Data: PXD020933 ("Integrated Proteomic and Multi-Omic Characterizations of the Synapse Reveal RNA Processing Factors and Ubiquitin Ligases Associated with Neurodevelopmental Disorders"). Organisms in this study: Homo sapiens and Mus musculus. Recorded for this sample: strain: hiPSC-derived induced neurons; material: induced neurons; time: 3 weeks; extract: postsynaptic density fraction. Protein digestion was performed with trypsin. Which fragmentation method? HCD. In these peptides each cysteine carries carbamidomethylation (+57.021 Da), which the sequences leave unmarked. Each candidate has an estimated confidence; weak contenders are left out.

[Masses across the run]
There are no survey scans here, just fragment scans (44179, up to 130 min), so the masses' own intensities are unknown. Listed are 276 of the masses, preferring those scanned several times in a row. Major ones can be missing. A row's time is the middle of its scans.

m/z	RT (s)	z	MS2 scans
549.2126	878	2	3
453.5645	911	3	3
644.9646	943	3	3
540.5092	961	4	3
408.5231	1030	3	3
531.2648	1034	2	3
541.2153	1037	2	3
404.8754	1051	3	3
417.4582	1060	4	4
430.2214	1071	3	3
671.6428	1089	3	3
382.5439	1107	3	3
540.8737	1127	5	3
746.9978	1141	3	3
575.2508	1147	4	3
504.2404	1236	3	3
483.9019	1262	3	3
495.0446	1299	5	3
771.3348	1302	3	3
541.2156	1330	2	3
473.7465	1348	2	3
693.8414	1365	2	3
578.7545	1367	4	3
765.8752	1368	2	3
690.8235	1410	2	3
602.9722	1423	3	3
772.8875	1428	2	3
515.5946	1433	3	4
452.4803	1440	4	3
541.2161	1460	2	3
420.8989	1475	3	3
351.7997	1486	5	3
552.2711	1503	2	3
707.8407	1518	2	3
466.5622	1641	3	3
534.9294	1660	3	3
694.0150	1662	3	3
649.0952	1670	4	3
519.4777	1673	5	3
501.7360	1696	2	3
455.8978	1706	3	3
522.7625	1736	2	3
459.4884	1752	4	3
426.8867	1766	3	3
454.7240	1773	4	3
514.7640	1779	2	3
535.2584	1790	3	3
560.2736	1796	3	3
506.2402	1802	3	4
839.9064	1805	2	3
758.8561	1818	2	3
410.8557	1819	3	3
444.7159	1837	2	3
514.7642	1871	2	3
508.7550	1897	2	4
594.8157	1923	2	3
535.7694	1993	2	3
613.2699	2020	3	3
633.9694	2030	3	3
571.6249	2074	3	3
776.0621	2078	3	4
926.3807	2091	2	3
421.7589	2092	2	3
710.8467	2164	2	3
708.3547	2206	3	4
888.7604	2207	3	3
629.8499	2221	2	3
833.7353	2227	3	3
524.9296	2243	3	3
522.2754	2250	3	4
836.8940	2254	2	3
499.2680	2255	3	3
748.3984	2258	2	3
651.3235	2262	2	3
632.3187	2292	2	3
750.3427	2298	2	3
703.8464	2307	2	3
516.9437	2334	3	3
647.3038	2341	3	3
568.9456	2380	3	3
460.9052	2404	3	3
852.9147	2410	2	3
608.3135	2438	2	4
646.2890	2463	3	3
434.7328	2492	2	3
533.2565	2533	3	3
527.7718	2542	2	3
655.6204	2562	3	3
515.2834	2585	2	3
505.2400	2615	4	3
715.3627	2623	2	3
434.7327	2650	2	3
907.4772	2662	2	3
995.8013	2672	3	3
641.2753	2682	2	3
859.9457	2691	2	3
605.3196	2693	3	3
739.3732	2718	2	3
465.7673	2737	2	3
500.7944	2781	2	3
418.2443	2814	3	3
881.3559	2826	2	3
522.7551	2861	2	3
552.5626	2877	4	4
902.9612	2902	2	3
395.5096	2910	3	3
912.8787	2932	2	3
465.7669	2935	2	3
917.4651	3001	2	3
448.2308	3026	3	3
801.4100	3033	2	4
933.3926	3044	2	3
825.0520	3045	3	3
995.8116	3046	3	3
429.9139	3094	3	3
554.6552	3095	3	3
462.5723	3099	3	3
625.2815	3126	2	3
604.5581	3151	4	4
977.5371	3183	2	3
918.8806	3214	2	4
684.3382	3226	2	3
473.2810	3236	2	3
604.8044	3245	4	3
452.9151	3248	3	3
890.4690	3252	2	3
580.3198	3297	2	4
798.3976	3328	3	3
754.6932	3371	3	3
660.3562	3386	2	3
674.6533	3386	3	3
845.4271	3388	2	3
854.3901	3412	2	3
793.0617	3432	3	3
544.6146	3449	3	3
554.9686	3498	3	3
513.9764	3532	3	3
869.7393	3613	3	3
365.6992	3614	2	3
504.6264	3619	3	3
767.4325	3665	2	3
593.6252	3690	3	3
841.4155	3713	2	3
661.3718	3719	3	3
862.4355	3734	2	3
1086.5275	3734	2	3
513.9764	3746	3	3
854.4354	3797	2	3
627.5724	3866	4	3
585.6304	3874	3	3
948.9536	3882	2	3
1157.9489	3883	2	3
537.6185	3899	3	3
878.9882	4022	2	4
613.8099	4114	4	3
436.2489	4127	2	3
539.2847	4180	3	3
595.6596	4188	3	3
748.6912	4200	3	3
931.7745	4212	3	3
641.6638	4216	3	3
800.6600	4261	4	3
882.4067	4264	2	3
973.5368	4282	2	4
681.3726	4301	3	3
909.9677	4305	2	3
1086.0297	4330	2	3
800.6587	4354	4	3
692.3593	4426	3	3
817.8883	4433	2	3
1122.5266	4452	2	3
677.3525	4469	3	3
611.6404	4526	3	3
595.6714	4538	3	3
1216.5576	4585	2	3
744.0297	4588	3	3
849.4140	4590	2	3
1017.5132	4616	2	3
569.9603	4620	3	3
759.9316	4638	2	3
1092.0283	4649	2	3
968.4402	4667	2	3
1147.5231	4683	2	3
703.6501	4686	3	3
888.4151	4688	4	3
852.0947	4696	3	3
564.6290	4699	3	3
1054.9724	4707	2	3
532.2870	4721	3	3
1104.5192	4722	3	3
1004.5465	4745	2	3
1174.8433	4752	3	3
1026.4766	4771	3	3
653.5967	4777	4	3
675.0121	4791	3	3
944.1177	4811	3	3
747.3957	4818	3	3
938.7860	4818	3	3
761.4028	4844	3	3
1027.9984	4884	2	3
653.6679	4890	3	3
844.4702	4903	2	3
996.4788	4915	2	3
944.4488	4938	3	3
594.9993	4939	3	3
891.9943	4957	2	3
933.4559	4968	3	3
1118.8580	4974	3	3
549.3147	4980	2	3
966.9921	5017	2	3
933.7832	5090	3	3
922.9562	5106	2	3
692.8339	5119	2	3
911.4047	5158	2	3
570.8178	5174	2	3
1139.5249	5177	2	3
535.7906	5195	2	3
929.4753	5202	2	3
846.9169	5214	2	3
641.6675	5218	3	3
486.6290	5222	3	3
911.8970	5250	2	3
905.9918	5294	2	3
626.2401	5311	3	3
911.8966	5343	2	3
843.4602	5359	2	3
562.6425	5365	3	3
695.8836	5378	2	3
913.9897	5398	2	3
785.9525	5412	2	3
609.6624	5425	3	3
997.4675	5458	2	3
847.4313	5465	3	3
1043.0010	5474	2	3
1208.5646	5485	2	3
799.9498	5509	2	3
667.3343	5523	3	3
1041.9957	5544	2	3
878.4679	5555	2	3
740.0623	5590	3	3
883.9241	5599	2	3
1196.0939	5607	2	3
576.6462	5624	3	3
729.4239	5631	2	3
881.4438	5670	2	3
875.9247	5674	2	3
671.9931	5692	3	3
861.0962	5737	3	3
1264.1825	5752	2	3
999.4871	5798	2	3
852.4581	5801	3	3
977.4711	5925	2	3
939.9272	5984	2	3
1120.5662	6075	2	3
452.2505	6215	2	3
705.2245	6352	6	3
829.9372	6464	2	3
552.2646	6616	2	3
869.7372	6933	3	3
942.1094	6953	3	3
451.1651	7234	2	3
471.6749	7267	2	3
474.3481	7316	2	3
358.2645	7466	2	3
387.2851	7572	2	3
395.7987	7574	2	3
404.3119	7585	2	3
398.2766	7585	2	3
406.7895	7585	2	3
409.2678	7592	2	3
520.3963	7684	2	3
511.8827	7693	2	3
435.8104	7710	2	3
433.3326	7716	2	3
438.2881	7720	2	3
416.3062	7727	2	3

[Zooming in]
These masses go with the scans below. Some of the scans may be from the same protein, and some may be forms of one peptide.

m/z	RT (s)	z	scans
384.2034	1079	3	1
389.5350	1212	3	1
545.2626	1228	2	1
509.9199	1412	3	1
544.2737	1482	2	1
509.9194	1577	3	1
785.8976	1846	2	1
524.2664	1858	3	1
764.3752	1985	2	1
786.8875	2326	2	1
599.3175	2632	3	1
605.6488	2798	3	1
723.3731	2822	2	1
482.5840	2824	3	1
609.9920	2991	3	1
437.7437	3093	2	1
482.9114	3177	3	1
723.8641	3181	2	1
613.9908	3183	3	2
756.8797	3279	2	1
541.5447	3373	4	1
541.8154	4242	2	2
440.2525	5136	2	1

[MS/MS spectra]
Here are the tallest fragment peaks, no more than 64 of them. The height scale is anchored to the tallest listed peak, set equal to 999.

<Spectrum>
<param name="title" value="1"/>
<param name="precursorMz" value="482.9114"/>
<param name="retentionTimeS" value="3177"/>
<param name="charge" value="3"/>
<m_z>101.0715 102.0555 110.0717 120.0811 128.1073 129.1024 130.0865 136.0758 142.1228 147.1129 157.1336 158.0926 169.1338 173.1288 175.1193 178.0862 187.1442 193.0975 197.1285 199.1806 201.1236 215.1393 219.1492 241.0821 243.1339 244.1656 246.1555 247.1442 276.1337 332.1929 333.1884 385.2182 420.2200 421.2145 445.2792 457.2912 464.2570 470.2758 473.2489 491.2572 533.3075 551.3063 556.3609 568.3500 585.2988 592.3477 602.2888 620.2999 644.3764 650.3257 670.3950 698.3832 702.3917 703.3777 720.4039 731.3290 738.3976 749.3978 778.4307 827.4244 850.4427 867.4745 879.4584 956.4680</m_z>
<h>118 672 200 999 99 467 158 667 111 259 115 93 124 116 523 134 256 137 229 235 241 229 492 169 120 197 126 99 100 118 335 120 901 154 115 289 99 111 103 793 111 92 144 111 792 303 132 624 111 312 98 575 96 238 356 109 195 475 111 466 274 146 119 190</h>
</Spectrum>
Matched peaks: {"y1 +R": 175.1193, "y2 +A": 246.1555, "y3 +S": 333.1884, "y4 +S": 420.2200, "y5 +A": 491.2572, "y6 +E": 620.2999, "b3 +DLR": 385.2182, "b5 +AQ[+0.9840]": 585.2988, "b6 +L": 698.3832, "b7 +E": 827.4244, "b8 +E": 956.4680, "y1-NH3": 158.0926, "y5-H2O": 473.2489, "y6-H2O": 602.2888, "y7-H2O": 731.3290, "a2": 201.1236, "int(LRAQ[+0.9840])": 470.2758, "immonium E": 102.0555}
Candidates:
1) DLRAQ[+0.9840]LEEASSAR, 98%

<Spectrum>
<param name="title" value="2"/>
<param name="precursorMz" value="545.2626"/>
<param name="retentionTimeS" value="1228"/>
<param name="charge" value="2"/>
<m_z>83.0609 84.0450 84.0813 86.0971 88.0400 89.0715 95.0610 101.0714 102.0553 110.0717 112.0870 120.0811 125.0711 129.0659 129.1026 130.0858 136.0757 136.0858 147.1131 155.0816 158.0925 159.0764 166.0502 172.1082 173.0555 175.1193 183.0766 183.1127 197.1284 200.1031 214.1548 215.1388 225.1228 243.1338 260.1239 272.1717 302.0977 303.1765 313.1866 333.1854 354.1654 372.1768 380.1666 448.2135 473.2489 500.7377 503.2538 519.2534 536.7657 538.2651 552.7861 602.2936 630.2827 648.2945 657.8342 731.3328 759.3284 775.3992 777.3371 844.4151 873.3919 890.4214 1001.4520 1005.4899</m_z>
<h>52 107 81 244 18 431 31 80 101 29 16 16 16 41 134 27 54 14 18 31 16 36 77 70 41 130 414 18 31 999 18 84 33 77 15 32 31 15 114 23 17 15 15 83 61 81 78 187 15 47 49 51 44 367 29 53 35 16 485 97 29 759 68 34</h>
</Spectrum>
Matched peaks: {"y1 +R": 175.1193, "y3 +SA": 333.1854, "y4 +S[+27.9949]": 448.2135, "y5 +A": 519.2534, "y6 +E": 648.2945, "y7 +E": 777.3371, "y8 +L": 890.4214, "b2 +AQ": 200.1031, "b3 +L": 313.1866, "y1-NH3": 158.0925, "y6-H2O": 630.2827, "y7-H2O": 759.3284, "y7-H2O++": 380.1666, "y8-NH3": 873.3919, "y9-NH3": 1001.4520, "y9-H2O++": 500.7377, "b2-NH3": 183.0766, "a2": 172.1082, "int(SA)": 159.0764, "int(LE-CO)": 215.1388, "int(LE-H2O)": 225.1228, "int(LE)": 243.1338, "int(LEE-H2O)": 354.1654, "int(LEE)": 372.1768, "immonium E-H2O": 84.0450, "immonium L/I": 86.0971, "immonium Q": 101.0714, "immonium E": 102.0553, "immonium R-NH3": 112.0870}
Candidates:
1) AQLEEAS[+27.9949]SAR, 80%
2) AQLEEASS[+27.9949]AR, 10%

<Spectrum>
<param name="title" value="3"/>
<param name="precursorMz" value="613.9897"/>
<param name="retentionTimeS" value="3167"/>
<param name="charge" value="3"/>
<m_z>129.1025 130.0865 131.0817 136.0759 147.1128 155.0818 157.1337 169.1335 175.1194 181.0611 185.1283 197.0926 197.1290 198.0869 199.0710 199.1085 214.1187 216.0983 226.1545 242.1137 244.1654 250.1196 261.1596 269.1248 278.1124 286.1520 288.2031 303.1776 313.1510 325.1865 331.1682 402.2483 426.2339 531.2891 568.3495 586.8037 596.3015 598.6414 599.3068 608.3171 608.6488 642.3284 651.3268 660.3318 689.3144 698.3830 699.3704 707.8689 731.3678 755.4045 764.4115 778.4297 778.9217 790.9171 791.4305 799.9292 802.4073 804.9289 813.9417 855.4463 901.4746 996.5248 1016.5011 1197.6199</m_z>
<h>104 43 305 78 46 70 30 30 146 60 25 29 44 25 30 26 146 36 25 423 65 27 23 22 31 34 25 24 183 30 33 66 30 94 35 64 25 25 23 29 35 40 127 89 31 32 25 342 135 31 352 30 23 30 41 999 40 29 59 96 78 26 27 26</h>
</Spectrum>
Matched peaks: {"y1 +R": 175.1194, "y2 +Q": 303.1776, "y3 +V": 402.2483, "y4 +E": 531.2891, "y5 +E": 660.3318, "y6 +A": 731.3678, "y8 +GL": 901.4746, "y9 +D": 1016.5011, "y10++ +R": 586.8037, "y11++ +E": 651.3268, "y12++ +L": 707.8689, "y13++ +L": 764.4115, "y14++ +A": 799.9292, "b2 +[+26.0157]-SQ": 242.1137, "b3 +A": 313.1510, "b4 +L": 426.2339, "y2-NH3": 286.1520, "y13-H2O++": 755.4045, "y14-H2O++": 790.9171, "y15-NH3++": 855.4463, "a2": 214.1187, "p-NH3+++": 608.3171, "int(AL-CO)": 157.1337, "int(AL)": 185.1283, "p-NH3+++ 13C": 608.6488}
Candidates:
1) [+26.0157]-SQALLERDGLAEEVQR, 85%

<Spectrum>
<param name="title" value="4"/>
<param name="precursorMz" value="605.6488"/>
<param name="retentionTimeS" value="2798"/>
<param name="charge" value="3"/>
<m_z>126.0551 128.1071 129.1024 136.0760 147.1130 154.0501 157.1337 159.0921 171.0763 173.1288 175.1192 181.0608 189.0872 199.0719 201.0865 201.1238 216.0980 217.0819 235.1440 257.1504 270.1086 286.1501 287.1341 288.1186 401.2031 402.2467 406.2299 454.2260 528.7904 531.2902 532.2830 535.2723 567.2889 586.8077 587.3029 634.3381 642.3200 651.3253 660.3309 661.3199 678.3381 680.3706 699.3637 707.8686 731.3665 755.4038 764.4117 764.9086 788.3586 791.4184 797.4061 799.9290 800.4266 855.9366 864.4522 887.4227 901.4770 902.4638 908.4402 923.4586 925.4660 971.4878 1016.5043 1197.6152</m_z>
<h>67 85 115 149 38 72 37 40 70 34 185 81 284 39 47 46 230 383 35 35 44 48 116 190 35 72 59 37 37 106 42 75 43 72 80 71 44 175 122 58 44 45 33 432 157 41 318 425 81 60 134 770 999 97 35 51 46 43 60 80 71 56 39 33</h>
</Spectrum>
Against scan 3, this peptide measures about 25.02 Da lighter. Shared peaks include that scan's y6, y8, y9, y10++, y11++, y12++, y13++ and y14++. Moved by the same mass: that scan's b4 to 401.2031.
Matched peaks: {"y1 +R": 175.1192, "y3 +VQ": 402.2467, "y4 +E": 531.2902, "y5 +E": 660.3309, "y6 +A": 731.3665, "y8 +GL": 901.4770, "y9 +D": 1016.5043, "y10++ +R": 586.8077, "y11++ +E": 651.3253, "y12++ +L": 707.8686, "y13++ +L": 764.4117, "y14++ +A": 799.9290, "y15++ +Q[+0.9840]": 864.4522, "b2 +SQ[+0.9840]": 217.0819, "b3 +A": 288.1186, "b4 +L": 401.2031, "b9": 971.4878, "y2-NH3": 286.1501, "y5-H2O": 642.3200, "y13-H2O++": 755.4038, "y14-NH3++": 791.4184, "y15-NH3++": 855.9366, "b2-H2O": 199.0719, "b3-H2O": 270.1086, "a2": 189.0872, "int(Q[+0.9840]A)": 201.0865, "y13++ 13C": 764.9086, "y14++ 13C": 800.4266}
Candidates:
1) SQ[+0.9840]ALLERDGLAEEVQR, 98%

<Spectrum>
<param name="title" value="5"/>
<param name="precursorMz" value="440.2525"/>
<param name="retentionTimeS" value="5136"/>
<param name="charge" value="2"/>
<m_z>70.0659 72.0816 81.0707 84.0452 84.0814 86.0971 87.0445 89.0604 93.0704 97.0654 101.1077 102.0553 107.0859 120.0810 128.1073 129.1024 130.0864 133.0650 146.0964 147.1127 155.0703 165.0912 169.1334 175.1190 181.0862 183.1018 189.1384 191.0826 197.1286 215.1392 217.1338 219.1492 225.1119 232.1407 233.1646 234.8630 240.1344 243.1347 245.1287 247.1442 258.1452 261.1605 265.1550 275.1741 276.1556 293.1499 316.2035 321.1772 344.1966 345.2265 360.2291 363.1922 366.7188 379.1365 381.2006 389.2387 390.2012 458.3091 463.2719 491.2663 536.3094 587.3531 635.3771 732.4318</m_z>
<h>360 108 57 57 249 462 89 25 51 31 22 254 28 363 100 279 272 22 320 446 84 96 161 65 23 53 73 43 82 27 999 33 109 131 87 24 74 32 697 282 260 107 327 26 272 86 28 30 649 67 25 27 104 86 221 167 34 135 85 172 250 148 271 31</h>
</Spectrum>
Matched peaks: no ion series assigned
Candidates: unknown

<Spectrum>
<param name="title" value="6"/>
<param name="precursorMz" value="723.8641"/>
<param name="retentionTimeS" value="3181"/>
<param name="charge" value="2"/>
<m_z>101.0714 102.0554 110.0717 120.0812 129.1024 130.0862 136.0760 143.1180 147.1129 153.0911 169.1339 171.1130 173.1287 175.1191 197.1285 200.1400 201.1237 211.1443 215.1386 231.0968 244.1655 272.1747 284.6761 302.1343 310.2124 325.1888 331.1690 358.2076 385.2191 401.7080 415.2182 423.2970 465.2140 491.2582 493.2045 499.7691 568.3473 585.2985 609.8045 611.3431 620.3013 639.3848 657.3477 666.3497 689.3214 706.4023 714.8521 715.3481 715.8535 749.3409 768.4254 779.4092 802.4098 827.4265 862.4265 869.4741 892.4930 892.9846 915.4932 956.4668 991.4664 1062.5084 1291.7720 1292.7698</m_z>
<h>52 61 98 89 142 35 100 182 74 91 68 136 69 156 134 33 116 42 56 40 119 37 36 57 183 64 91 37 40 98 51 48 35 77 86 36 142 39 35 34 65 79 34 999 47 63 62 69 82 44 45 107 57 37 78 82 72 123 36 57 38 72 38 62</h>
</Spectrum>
The same neutral mass as scan 1, in a different charge state and at about the same time. Shared peaks include that scan's b3, b5, b7, b8, y1, y5 and y6.
Matched peaks: {"y1 +R": 175.1191, "y5": 491.2582, "y6 +E": 620.3013, "y7 +E": 749.3409, "y8 +L": 862.4265, "y9 +Q[+0.9840]": 991.4664, "y10 +A": 1062.5084, "y11++ +R": 609.8045, "y12++ +L": 666.3497, "b3 +DLR": 385.2191, "b5 +AQ[+0.9840]": 585.2985, "b7 +LE": 827.4265, "b8 +E": 956.4668, "y12-H2O++": 657.3477, "a2": 201.1237, "p-H2O++": 714.8521, "p-NH3++": 715.3481, "immonium E": 102.0554, "p-NH3++ 13C": 715.8535}
Candidates:
1) DLRAQ[+0.9840]LEEASSAR, 99%

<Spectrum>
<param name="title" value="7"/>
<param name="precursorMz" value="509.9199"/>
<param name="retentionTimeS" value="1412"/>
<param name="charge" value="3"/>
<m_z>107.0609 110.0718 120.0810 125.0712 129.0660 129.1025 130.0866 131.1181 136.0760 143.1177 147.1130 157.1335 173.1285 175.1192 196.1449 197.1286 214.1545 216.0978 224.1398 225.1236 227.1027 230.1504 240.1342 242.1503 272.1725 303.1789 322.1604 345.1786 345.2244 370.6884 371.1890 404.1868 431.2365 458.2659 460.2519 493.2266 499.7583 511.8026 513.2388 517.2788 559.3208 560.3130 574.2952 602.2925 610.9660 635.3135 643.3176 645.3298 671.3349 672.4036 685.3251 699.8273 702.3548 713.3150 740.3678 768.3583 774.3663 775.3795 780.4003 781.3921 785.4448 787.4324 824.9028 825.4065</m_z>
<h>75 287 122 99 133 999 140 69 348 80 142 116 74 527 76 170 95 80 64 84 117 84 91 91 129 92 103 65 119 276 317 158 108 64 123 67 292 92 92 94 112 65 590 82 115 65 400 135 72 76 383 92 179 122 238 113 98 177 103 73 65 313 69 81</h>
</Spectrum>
Matched peaks: {"y1 +R": 175.1192, "y3 +ND": 404.1868, "y4 +L": 517.2788, "y5 +G": 574.2952, "y6 +Q": 702.3548, "b2 +TN": 216.0978, "b6": 713.3150, "y6-NH3": 685.3251}
Candidates:
1) TNEKEQ[-17.0265]LQGLNDR, 60%
2) TN[-17.0265]EKEQLQGLNDR, 5%

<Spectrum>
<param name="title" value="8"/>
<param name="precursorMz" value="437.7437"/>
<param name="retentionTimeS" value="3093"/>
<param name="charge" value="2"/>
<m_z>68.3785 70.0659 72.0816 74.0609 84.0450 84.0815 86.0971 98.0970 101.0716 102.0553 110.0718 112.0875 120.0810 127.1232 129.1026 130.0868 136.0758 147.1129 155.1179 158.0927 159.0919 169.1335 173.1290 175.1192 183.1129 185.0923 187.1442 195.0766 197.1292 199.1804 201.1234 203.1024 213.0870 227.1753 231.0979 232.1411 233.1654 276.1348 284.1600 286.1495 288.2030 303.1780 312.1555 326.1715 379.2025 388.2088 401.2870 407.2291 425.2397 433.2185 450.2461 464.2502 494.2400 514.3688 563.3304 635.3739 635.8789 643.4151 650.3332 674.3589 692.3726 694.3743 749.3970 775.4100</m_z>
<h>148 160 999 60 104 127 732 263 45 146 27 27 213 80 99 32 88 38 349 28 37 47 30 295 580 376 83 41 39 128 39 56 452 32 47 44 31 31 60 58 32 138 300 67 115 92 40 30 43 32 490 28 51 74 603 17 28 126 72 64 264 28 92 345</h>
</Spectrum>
Matched peaks: {"y1 +R": 175.1192, "y2 +Q": 303.1780, "y3 +F": 450.2461, "y4 +L": 563.3304, "y5 +E": 692.3726, "y6 +G": 749.3970, "b2 +[+26.0157]-VG": 183.1129, "b3 +E": 312.1555, "b4 +L": 425.2397, "y1-NH3": 158.0927, "y2-NH3": 286.1495, "y3-NH3": 433.2185, "y5-H2O": 674.3589, "b4-H2O": 407.2291, "a1": 98.0970, "a2": 155.1179, "a3": 284.1600, "int(FQ)": 276.1348, "immonium V": 72.0816, "immonium E-H2O": 84.0450, "immonium L/I": 86.0971, "immonium Q": 101.0716, "immonium E": 102.0553, "immonium R-NH3": 112.0875, "immonium F": 120.0810}
Candidates:
1) [+26.0157]-VGELFQR, 65%

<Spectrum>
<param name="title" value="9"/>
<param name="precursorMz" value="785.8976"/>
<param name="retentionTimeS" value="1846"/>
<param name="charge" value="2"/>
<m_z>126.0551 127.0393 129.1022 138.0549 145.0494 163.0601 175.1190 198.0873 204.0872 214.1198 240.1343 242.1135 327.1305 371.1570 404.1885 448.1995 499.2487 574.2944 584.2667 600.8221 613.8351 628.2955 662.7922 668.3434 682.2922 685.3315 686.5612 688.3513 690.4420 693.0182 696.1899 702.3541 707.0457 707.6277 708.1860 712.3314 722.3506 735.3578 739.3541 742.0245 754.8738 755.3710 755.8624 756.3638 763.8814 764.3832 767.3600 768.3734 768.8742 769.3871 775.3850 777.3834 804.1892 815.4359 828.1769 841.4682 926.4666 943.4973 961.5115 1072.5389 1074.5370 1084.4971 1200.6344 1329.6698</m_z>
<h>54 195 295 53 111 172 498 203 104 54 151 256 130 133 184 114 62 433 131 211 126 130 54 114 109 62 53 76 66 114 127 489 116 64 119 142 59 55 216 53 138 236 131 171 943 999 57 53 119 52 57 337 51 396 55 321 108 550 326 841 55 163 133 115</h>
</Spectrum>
Matched peaks: {"y1 +R": 175.1190, "y3 +ND": 404.1885, "y5 +GL": 574.2944, "y6 +Q": 702.3541, "y7 +L": 815.4359, "y8 +Q": 943.4973, "y9 +E": 1072.5389, "y10 +K": 1200.6344, "y10++": 600.8221, "y11 +E": 1329.6698, "b2 +[+26.0157]-TN": 242.1135, "b3 +E": 371.1570, "b4 +K": 499.2487, "b5 +E": 628.2955, "y6-NH3": 685.3315, "y8-NH3": 926.4666, "a2": 214.1198, "p-NH3++": 777.3834}
Candidates:
1) [+26.0157]-TNEKEQLQGLNDR, 85%

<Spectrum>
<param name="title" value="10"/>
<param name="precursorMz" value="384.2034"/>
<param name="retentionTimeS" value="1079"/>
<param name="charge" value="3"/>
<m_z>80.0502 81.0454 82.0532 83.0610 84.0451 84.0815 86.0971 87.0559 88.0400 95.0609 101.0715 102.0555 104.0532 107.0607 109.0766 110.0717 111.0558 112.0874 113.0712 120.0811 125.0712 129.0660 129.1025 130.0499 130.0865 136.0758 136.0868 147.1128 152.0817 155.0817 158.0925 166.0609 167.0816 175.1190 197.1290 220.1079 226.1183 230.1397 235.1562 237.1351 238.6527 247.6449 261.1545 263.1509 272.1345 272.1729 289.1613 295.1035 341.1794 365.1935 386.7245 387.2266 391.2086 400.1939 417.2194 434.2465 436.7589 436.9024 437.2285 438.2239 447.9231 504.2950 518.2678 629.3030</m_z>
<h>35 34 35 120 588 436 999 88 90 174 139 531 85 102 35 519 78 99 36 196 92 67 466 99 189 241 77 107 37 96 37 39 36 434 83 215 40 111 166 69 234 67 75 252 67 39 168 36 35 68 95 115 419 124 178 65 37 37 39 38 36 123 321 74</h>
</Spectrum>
Matched peaks: {"y1 +R": 175.1190, "y2 +N": 289.1613, "y3 +Q": 417.2194, "y4 +T": 518.2678, "b2 +[+26.0157]-VH": 263.1509, "b3 +Q": 391.2086, "b4 +L": 504.2950, "y1-NH3": 158.0925, "y2-NH3": 272.1345, "y3-NH3": 400.1939, "y5-H2O": 629.3030, "a2": 235.1562, "immonium E-H2O": 84.0451, "immonium L/I": 86.0971, "immonium N": 87.0559, "immonium Q": 101.0715, "immonium E": 102.0555, "immonium H": 110.0717, "immonium R-NH3": 112.0874}
Candidates:
1) [+26.0157]-VHQLETQNR, 80%

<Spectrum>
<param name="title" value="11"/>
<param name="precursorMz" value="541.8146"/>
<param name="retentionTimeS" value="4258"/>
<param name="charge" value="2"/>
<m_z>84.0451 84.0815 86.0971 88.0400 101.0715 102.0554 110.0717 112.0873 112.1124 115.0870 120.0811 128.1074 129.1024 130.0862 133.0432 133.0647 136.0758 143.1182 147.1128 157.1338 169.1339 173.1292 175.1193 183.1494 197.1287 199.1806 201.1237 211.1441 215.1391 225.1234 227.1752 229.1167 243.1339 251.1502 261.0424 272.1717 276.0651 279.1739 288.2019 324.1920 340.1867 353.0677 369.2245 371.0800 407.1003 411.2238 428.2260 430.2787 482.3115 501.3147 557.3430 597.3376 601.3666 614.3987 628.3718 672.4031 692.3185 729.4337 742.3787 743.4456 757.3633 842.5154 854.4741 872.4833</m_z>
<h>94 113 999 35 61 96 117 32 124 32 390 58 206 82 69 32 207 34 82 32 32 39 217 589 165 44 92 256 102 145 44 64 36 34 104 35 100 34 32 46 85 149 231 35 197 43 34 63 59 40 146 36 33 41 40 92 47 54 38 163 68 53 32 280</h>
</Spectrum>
Matched peaks: {"y1 +R": 175.1193, "y2 +L": 288.2019, "y4 +AA": 430.2787, "y6 +EL": 672.4031, "y7 +A": 743.4456, "y8 +E": 872.4833, "b2 +[+26.0157]-AL": 211.1441, "b3 +E": 340.1867, "b4 +A": 411.2238, "y8-H2O": 854.4741, "a2": 183.1494, "int(LE-CO)": 215.1391, "int(LE-H2O)": 225.1234, "int(LE)": 243.1339, "immonium E-H2O": 84.0451, "immonium L/I": 86.0971, "immonium E": 102.0554, "immonium R-NH3": 112.0873}
Candidates:
1) [+26.0157]-ALEAELAALR, 80%

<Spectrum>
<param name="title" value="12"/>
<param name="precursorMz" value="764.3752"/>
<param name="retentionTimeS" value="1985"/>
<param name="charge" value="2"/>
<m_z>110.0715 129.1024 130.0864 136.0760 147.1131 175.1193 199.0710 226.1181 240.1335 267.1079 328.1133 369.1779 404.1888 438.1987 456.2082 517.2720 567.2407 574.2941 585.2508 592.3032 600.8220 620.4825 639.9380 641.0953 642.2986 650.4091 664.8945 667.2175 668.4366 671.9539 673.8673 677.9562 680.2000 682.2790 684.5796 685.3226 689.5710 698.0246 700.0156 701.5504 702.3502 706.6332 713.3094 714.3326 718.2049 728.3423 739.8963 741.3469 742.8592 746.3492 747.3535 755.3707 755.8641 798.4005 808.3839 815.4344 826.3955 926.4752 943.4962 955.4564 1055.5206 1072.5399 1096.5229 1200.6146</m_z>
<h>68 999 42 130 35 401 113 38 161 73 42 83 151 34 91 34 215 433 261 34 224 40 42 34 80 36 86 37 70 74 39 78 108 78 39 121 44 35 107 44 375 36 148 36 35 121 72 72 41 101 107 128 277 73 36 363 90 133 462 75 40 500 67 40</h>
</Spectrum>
Relative to scan 9, the neutral mass is about 43.04 Da lighter. The peaks in common include scan 9's y1, y3, y5, y6, y7, y8, y9 and y10++. Moved by the same mass: that scan's b2 to 199.0710, b3 to 328.1133, b4 to 456.2082, b5 to 585.2508.
Matched peaks: {"y1 +R": 175.1193, "y3 +ND": 404.1888, "y4 +L": 517.2720, "y5 +G": 574.2941, "y6 +Q": 702.3502, "y7 +L": 815.4344, "y8 +Q": 943.4962, "y9 +E": 1072.5399, "y10++ +K": 600.8220, "b2 +TN[-17.0265]": 199.0710, "b3 +E": 328.1133, "b4 +K": 456.2082, "b5 +E": 585.2508, "b6 +Q": 713.3094, "b7 +L": 826.3955, "y6-NH3": 685.3226, "y8-NH3": 926.4752, "y10-NH3++": 592.3032, "b4-H2O": 438.1987, "b5-H2O": 567.2407, "b7-H2O": 808.3839, "a7": 798.4005, "p-H2O++": 755.3707, "p-NH3++": 755.8641}
Candidates:
1) TN[-17.0265]EKEQLQGLNDR, 75%

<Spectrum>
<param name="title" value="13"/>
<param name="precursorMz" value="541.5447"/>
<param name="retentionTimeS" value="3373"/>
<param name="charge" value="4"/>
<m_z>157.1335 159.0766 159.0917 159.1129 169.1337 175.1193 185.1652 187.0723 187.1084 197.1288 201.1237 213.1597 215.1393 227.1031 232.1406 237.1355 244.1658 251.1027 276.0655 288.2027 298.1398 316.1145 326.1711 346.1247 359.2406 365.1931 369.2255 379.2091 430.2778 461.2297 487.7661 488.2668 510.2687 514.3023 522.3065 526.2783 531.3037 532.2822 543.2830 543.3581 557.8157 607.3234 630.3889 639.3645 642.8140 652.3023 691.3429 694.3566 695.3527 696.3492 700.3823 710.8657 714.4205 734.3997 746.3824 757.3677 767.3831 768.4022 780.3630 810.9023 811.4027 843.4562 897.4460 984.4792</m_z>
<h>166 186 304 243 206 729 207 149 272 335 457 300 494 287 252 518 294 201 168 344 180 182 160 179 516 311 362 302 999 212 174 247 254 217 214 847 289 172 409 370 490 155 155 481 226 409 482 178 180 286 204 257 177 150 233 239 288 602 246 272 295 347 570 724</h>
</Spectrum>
Matched peaks: {"y1 +R": 175.1193, "y2 +L": 288.2027, "y3 +A": 359.2406, "y4 +A": 430.2778, "y5 +L": 543.3581, "y15++": 843.4562, "b2 +VH": 237.1355, "b3 +Q": 365.1931, "b5 +LE": 607.3234, "b12++": 710.8657, "b13++ +A": 746.3824, "b14++ +E": 810.9023, "b6-NH3": 691.3429, "int(HQL)": 379.2091, "b14++ 13C": 811.4027}
Candidates:
1) VHQLETQN[+0.9840]RALEAELAALR, 55%
2) VHQLETQ[+0.9840]NRALEAELAALR, 20%

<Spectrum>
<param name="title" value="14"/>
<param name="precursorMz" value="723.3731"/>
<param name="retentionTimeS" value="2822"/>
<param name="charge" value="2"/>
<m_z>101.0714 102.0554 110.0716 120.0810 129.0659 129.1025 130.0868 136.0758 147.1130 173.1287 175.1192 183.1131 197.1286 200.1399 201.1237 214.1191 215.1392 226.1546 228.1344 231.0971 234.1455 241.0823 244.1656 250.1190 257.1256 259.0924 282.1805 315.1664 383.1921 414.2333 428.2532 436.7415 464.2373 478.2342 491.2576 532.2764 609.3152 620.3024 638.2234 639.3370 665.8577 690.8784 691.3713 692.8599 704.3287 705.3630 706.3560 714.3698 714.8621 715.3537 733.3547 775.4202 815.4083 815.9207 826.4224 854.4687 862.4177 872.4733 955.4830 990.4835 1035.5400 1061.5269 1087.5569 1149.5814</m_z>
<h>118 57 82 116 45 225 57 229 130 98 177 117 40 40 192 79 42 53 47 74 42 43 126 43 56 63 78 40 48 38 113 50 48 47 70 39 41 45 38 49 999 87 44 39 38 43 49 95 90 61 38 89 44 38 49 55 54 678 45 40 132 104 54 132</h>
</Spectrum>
Relative to scan 1, the neutral mass is about 0.98 Da lighter. Recurring here: scan 1's y1, y5 and y6. Moved by the same mass: scan 1's b8 to 955.4830.
Matched peaks: {"y1 +R": 175.1192, "y5": 491.2576, "y6 +E": 620.3024, "y8 +LE": 862.4177, "y9 +Q": 990.4835, "y10 +A": 1061.5269, "y11++ +R": 609.3152, "y12++ +L": 665.8577, "b8": 955.4830, "a2": 201.1237, "p-H2O++": 714.3698, "p-NH3++": 714.8621, "immonium Q": 101.0714, "immonium E": 102.0554}
Candidates:
1) DLRAQLEEASSAR, 99%

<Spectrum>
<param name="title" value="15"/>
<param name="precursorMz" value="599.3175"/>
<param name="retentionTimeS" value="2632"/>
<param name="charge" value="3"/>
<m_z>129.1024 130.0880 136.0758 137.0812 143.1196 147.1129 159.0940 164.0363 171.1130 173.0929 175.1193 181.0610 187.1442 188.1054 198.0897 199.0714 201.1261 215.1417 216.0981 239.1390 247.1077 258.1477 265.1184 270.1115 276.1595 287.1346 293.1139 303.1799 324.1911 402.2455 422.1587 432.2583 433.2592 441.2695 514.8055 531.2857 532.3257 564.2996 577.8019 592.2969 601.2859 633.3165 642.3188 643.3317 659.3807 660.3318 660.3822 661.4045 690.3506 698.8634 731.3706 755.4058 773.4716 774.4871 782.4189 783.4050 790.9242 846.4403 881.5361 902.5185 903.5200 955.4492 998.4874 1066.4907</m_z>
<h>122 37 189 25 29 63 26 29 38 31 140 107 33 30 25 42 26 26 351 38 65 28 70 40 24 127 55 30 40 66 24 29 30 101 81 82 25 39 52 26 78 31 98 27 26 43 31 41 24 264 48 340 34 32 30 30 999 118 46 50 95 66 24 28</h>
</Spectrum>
Relative to scan 4, this peptide measures about 18.99 Da lighter. The peaks in common include that scan's y1, y3, y4, y5 and y6.
Matched peaks: {"y1 +R": 175.1193, "y2 +Q": 303.1799, "y3 +V": 402.2455, "y4 +E": 531.2857, "y5 +E": 660.3318, "y6 +A": 731.3706, "y9 +D[-18.0106]GL": 998.4874, "y10++ +R": 577.8019, "y11++ +E": 642.3188, "y12++ +L": 698.8634, "y13++ +L": 755.4058, "y14++ +A": 790.9242, "b2 +SQ": 216.0981, "b3 +A": 287.1346, "y12-NH3++": 690.3506, "y14-NH3++": 782.4189, "y15-NH3++": 846.4403, "b2-H2O": 198.0897, "b2-NH3": 199.0714, "b3-NH3": 270.1115, "a2": 188.1054, "int(GL-CO)": 143.1196, "int(GL)": 171.1130}
Candidates:
1) SQALLERD[-18.0106]GLAEEVQR, 85%

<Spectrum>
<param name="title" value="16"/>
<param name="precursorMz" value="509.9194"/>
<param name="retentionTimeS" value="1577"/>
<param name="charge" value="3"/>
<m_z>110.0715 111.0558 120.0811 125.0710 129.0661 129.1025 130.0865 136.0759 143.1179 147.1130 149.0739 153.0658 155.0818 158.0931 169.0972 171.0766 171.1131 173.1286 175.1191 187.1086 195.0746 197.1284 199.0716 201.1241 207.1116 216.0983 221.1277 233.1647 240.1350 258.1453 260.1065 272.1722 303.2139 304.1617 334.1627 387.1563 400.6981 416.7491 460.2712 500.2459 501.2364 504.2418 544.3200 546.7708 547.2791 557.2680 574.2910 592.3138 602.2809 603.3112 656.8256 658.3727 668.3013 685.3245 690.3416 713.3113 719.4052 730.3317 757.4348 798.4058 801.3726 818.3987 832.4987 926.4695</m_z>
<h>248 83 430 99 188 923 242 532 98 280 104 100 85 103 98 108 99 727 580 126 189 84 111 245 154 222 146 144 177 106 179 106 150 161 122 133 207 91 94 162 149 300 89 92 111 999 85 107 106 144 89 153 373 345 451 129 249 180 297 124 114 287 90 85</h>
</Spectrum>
Matched peaks: {"y1 +R": 175.1191, "y3 +N[-17.0265]D": 387.1563, "y4 +L": 500.2459, "y5 +G": 557.2680, "y6 +Q": 685.3245, "y7 +L": 798.4058, "y8 +Q": 926.4695, "y10++ +KE": 592.3138, "y11++ +E": 656.8256, "b2 +TN": 216.0983, "b5 +EKE": 602.2809, "b6 +Q": 730.3317, "y1-NH3": 158.0931, "y6-NH3": 668.3013, "y6-H2O++": 334.1627, "b2-NH3": 199.0716, "b6-NH3": 713.3113, "p-NH3+++": 504.2418}
Candidates:
1) TNEKEQLQGLN[-17.0265]DR, 70%

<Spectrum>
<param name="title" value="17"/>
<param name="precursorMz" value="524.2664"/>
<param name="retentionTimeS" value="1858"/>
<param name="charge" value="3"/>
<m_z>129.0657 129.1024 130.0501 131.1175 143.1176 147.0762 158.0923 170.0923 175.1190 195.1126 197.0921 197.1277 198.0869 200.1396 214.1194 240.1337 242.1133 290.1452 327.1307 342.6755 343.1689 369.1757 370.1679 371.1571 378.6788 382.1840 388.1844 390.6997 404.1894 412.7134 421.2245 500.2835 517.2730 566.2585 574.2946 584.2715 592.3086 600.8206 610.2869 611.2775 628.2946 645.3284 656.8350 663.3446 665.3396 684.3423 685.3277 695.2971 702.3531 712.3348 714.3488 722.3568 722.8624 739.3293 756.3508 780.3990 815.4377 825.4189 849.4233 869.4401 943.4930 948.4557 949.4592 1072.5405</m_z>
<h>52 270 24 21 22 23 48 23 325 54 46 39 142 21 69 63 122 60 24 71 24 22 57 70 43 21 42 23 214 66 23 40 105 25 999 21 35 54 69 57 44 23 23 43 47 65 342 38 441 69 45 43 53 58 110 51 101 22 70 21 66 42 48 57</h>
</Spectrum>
The same neutral mass as scan 9, at another charge and at about the same time. Recurring here: that scan's y1, y3, y5, y6, y7, y8, y9 and y10++.
Matched peaks: {"y1 +R": 175.1190, "y2 +D": 290.1452, "y3 +N": 404.1894, "y4 +L": 517.2730, "y5 +G": 574.2946, "y6 +Q": 702.3531, "y7 +L": 815.4377, "y8 +Q": 943.4930, "y9 +E": 1072.5405, "y10++ +K": 600.8206, "y11++ +E": 665.3396, "y12++ +N": 722.3568, "b2 +[+26.0157]-TN": 242.1133, "b3 +E": 371.1571, "b5 +KE": 628.2946, "b6 +Q": 756.3508, "b6++": 378.6788, "b7 +L": 869.4401, "y1-NH3": 158.0923, "y6-H2O": 684.3423, "y6-NH3": 685.3277, "y6-H2O++": 342.6755, "y6-NH3++": 343.1689, "y10-NH3++": 592.3086, "y11-NH3++": 656.8350, "b5-H2O": 610.2869, "b6-NH3": 739.3293, "b6-NH3++": 370.1679, "a2": 214.1194, "y12++ 13C": 722.8624}
Candidates:
1) [+26.0157]-TNEKEQLQGLNDR, 85%

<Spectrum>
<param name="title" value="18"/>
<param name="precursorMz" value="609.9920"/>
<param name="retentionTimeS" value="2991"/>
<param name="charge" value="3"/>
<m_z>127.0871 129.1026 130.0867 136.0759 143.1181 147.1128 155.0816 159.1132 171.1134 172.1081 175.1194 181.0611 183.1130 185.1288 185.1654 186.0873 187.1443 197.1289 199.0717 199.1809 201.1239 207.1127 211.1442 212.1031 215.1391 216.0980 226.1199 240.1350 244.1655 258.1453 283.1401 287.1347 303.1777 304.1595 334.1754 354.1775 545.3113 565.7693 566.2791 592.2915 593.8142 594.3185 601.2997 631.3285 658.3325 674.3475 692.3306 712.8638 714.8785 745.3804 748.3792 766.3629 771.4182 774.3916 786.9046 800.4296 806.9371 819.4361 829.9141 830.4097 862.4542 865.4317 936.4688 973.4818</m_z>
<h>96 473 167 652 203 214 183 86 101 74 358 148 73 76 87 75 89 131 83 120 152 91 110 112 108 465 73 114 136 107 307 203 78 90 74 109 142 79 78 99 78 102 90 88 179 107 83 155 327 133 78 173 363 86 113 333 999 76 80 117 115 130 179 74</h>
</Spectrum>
Compared with scan 15, this peptide measures about 32.02 Da heavier. The peaks in common include that scan's b2, b3, y1 and y2. Moved by the same mass, divided by the ion's charge: scan 15's y10++ to 593.8142, y11++ to 658.3325, y12++ to 714.8785, y13++ to 771.4182, y14++ to 806.9371.
Matched peaks: {"y1 +R": 175.1194, "y2 +Q": 303.1777, "y4 +E[+14.0157]V": 545.3113, "y5 +E": 674.3475, "y6 +A": 745.3804, "y10++": 593.8142, "y11++ +E": 658.3325, "y12++ +L": 714.8785, "y13++ +L": 771.4182, "y14++ +A": 806.9371, "b2 +SQ": 216.0980, "b3 +A": 287.1347, "y15-NH3++": 862.4542, "b2-NH3": 199.0717, "y10++ 13C": 594.3185}
Candidates:
1) SQALLERDGLAEE[+14.0157]VQR, 80%
2) SQALLERDGLAE[+14.0157]EVQR, 5%

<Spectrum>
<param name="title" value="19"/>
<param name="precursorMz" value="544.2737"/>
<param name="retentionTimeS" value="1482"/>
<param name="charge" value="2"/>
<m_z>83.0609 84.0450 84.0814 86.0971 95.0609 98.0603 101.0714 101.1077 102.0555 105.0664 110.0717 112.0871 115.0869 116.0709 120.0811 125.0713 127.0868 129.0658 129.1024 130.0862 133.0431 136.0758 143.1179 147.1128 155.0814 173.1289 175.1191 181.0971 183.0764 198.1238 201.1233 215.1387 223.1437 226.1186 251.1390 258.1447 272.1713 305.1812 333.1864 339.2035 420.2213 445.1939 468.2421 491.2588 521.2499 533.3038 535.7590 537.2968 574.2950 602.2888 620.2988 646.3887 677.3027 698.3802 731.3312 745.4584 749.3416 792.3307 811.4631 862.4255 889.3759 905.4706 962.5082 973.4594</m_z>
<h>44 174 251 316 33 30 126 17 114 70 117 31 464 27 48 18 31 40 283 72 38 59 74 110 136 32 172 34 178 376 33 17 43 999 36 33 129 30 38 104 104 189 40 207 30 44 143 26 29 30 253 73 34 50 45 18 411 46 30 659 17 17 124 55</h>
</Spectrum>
Against scan 14, the neutral mass is about 358.20 Da lighter. The peaks in common include that scan's y1, y5, y6 and y8.
Matched peaks: {"y1 +R": 175.1191, "y3 +SA": 333.1864, "y4 +S": 420.2213, "y5 +A": 491.2588, "y6 +E": 620.2988, "y7 +E": 749.3416, "y8 +L": 862.4255, "b1 +[+26.0157]-A": 98.0603, "b2 +Q": 226.1186, "b3 +L": 339.2035, "b4 +E": 468.2421, "y6-H2O": 602.2888, "y7-H2O": 731.3312, "y9-NH3": 973.4594, "a2": 198.1238, "p-NH3++": 535.7590, "immonium E-H2O": 84.0450, "immonium L/I": 86.0971, "immonium Q": 101.0714, "immonium E": 102.0555, "immonium R-NH3": 112.0871}
Candidates:
1) [+26.0157]-AQLEEASSAR, 90%

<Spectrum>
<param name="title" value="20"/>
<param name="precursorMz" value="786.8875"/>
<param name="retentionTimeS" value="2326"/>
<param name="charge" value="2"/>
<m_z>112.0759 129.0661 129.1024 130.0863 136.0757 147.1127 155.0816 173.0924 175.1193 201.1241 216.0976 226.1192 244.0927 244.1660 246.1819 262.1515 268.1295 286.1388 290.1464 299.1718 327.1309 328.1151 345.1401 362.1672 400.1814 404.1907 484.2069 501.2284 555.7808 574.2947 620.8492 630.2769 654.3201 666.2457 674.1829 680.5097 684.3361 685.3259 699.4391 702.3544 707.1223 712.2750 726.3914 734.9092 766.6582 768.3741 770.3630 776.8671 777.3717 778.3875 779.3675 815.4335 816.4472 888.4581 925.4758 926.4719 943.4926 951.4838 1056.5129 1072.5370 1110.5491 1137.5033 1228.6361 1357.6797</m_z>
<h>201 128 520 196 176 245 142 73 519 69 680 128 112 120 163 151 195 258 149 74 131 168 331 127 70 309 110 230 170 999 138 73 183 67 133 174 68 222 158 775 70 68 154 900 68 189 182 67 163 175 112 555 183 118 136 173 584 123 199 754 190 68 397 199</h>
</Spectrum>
Compared with scan 9, this peptide measures about 1.98 Da heavier. Shared peaks include that scan's y1, y3, y5, y6, y7, y8 and y9. Shifted by that mass: that scan's b4 to 501.2284, b5 to 630.2769.
Matched peaks: {"y1 +R": 175.1193, "y2 +D": 290.1464, "y3 +N": 404.1907, "y5 +GL": 574.2947, "y6 +Q": 702.3544, "y7 +L": 815.4335, "y8 +Q": 943.4926, "y9 +E": 1072.5370, "y10 +K[+27.9949]": 1228.6361, "y11 +E": 1357.6797, "b2 +TN": 216.0976, "b3 +E": 345.1401, "b4 +K[+27.9949]": 501.2284, "b5 +E": 630.2769, "b9": 1056.5129, "y6-H2O": 684.3361, "y6-NH3": 685.3259, "y8-H2O": 925.4758, "y8-NH3": 926.4719, "b3-H2O": 327.1309, "b3-NH3": 328.1151, "b4-NH3": 484.2069, "int(NE)": 244.0927, "int(EK[+27.9949]-H2O)": 268.1295, "int(EK[+27.9949])": 286.1388, "int(LQG)": 299.1718, "int(NEK[+27.9949])": 400.1814}
Candidates:
1) TNEK[+27.9949]EQLQGLNDR, 90%

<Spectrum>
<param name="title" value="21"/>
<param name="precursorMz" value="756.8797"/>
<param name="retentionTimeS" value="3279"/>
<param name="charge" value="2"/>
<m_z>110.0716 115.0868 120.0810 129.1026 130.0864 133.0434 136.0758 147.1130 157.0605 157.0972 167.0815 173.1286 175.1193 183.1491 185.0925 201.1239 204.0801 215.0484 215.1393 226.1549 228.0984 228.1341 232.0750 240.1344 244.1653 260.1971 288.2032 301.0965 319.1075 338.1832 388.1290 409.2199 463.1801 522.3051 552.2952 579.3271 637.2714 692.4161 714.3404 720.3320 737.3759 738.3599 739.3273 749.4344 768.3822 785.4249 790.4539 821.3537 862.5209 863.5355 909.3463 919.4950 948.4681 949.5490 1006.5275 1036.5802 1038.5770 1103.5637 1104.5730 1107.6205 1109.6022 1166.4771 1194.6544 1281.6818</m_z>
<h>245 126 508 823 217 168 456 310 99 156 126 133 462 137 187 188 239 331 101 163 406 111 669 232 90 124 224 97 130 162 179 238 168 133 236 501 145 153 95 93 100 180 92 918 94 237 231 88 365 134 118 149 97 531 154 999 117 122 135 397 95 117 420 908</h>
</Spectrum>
Matched peaks: {"y1 +R": 175.1193, "y2 +Y": 338.1832, "y3 +A": 409.2199, "y4 +L": 522.3051, "y5 +G": 579.3271, "y6 +L": 692.4161, "y7 +G": 749.4344, "y8 +L": 862.5209, "y9 +S": 949.5490, "y10 +S": 1036.5802, "y11 +A": 1107.6205, "y12 +S": 1194.6544, "y13 +S": 1281.6818, "b2 +AC": 232.0750, "b3 +S": 319.1075, "b9": 821.3537, "b3-H2O": 301.0965, "b4-H2O": 388.1290, "a2": 204.0801, "int(SL-CO)": 173.1286, "int(SL)": 201.1239, "int(GLG)": 228.1341, "immonium C(cam)": 133.0434, "immonium Y": 136.0758}
Candidates:
1) ACSSASSLGLGLAYR, 99%

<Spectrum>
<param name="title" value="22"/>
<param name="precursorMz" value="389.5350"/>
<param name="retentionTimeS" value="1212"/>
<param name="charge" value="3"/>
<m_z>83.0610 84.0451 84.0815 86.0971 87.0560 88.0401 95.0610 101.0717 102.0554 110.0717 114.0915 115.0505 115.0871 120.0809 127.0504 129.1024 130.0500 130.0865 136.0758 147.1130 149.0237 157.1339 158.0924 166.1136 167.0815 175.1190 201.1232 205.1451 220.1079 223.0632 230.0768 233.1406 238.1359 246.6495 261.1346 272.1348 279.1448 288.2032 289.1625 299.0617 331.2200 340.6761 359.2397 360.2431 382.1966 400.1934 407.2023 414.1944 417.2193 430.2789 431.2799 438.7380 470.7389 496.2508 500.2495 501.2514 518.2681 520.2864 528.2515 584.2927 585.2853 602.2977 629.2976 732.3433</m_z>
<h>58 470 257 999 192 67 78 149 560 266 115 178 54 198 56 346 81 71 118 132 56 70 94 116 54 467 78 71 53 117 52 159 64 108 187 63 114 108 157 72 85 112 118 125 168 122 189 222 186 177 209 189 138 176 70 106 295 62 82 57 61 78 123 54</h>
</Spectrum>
Matched peaks: {"y1 +R": 175.1190, "y2 +N": 289.1625, "y3 +Q": 417.2193, "y4 +T": 518.2681, "b2 +[+42.0106]-VH": 279.1448, "b3 +Q": 407.2023, "b4 +L": 520.2864, "y1-NH3": 158.0924, "y2-NH3": 272.1348, "y3-NH3": 400.1934, "y5-H2O": 629.2976, "b2-H2O": 261.1346, "a1": 114.0915, "immonium E-H2O": 84.0451, "immonium L/I": 86.0971, "immonium N": 87.0560, "immonium Q": 101.0717, "immonium E": 102.0554, "immonium H": 110.0717}
Candidates:
1) [+42.0106]-VHQLETQNR, 90%

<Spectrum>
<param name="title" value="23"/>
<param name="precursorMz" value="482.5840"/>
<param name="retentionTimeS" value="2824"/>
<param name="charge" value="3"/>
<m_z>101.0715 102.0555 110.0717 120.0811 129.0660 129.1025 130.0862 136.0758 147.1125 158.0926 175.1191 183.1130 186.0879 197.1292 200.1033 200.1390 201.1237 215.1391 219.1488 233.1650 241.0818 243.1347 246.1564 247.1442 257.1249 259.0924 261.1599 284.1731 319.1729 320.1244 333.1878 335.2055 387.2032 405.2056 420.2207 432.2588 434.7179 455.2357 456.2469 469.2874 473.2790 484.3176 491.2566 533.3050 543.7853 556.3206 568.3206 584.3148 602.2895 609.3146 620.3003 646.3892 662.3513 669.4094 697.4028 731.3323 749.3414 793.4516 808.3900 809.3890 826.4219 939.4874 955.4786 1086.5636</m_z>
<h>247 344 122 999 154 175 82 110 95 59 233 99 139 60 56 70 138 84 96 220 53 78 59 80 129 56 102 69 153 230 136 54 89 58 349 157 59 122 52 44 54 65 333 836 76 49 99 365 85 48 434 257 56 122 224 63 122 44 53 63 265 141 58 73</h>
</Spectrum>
Same neutral mass as scan 14, at another charge and at about the same time. The peaks in common include scan 14's b8, y1, y5, y6 and y11++.
Matched peaks: {"y1 +R": 175.1191, "y2 +A": 246.1564, "y3 +S": 333.1878, "y4 +S": 420.2207, "y5 +A": 491.2566, "y6 +E": 620.3003, "y7 +E": 749.3414, "y11++": 609.3146, "b5": 584.3148, "b6 +L": 697.4028, "b8 +EE": 955.4786, "y1-NH3": 158.0926, "y6-H2O": 602.2895, "y7-H2O": 731.3323, "a2": 201.1237, "a5": 556.3206, "int(LRAQ)": 469.2874, "immonium Q": 101.0715, "immonium E": 102.0555}
Candidates:
1) DLRAQLEEASSAR, 99%

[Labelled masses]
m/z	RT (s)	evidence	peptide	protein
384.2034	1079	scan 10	[+26.0157]-VHQLETQNR (uncertain)	INA, if the peptide is right
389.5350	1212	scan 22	[+42.0106]-VHQLETQNR	INA
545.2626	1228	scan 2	AQLEEAS[+27.9949]SAR (site uncertain)	INA
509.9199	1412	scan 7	TNEKEQ[-17.0265]LQGLNDR (uncertain)	INA, if the peptide is right
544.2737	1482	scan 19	[+26.0157]-AQLEEASSAR	INA
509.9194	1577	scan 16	TNEKEQLQGLN[-17.0265]DR (uncertain)	INA, if the peptide is right
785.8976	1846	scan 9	[+26.0157]-TNEKEQLQGLNDR	INA
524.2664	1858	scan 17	[+26.0157]-TNEKEQLQGLNDR	INA
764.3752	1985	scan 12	TN[-17.0265]EKEQLQGLNDR (uncertain)	INA, if the peptide is right
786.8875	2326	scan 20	TNEK[+27.9949]EQLQGLNDR	INA
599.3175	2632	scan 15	SQALLERD[-18.0106]GLAEEVQR	INA
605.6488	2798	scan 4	SQ[+0.9840]ALLERDGLAEEVQR	INA
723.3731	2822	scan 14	DLRAQLEEASSAR	INA
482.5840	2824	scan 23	DLRAQLEEASSAR	INA
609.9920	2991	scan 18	SQALLERDGLAEE[+14.0157]VQR (site uncertain)	INA
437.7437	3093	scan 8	[+26.0157]-VGELFQR (uncertain)	INA, if the peptide is right
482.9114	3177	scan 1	DLRAQ[+0.9840]LEEASSAR	INA
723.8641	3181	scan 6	DLRAQ[+0.9840]LEEASSAR	INA
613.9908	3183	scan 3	[+26.0157]-SQALLERDGLAEEVQR	INA
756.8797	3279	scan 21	ACSSASSLGLGLAYR	INA
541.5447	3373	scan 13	VHQLETQN[+0.9840]RALEAELAALR (uncertain)	INA, if the peptide is right
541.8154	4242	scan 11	[+26.0157]-ALEAELAALR (uncertain)	INA, if the peptide is right
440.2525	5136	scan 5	unknown	-

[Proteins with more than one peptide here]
- Scans 1, 2, 3, 4, 6, 9, 14, 15, 17, 18, 19, 20, 21, 22 and 23: 6 peptides of Alpha-internexin (INA, Q16352). These scans cover residues 53-67, 92-104, 112-120 and 149-177 of its 499 residues. Scans 7, 8, 10, 11, 12, 13 and 16 may belong here too.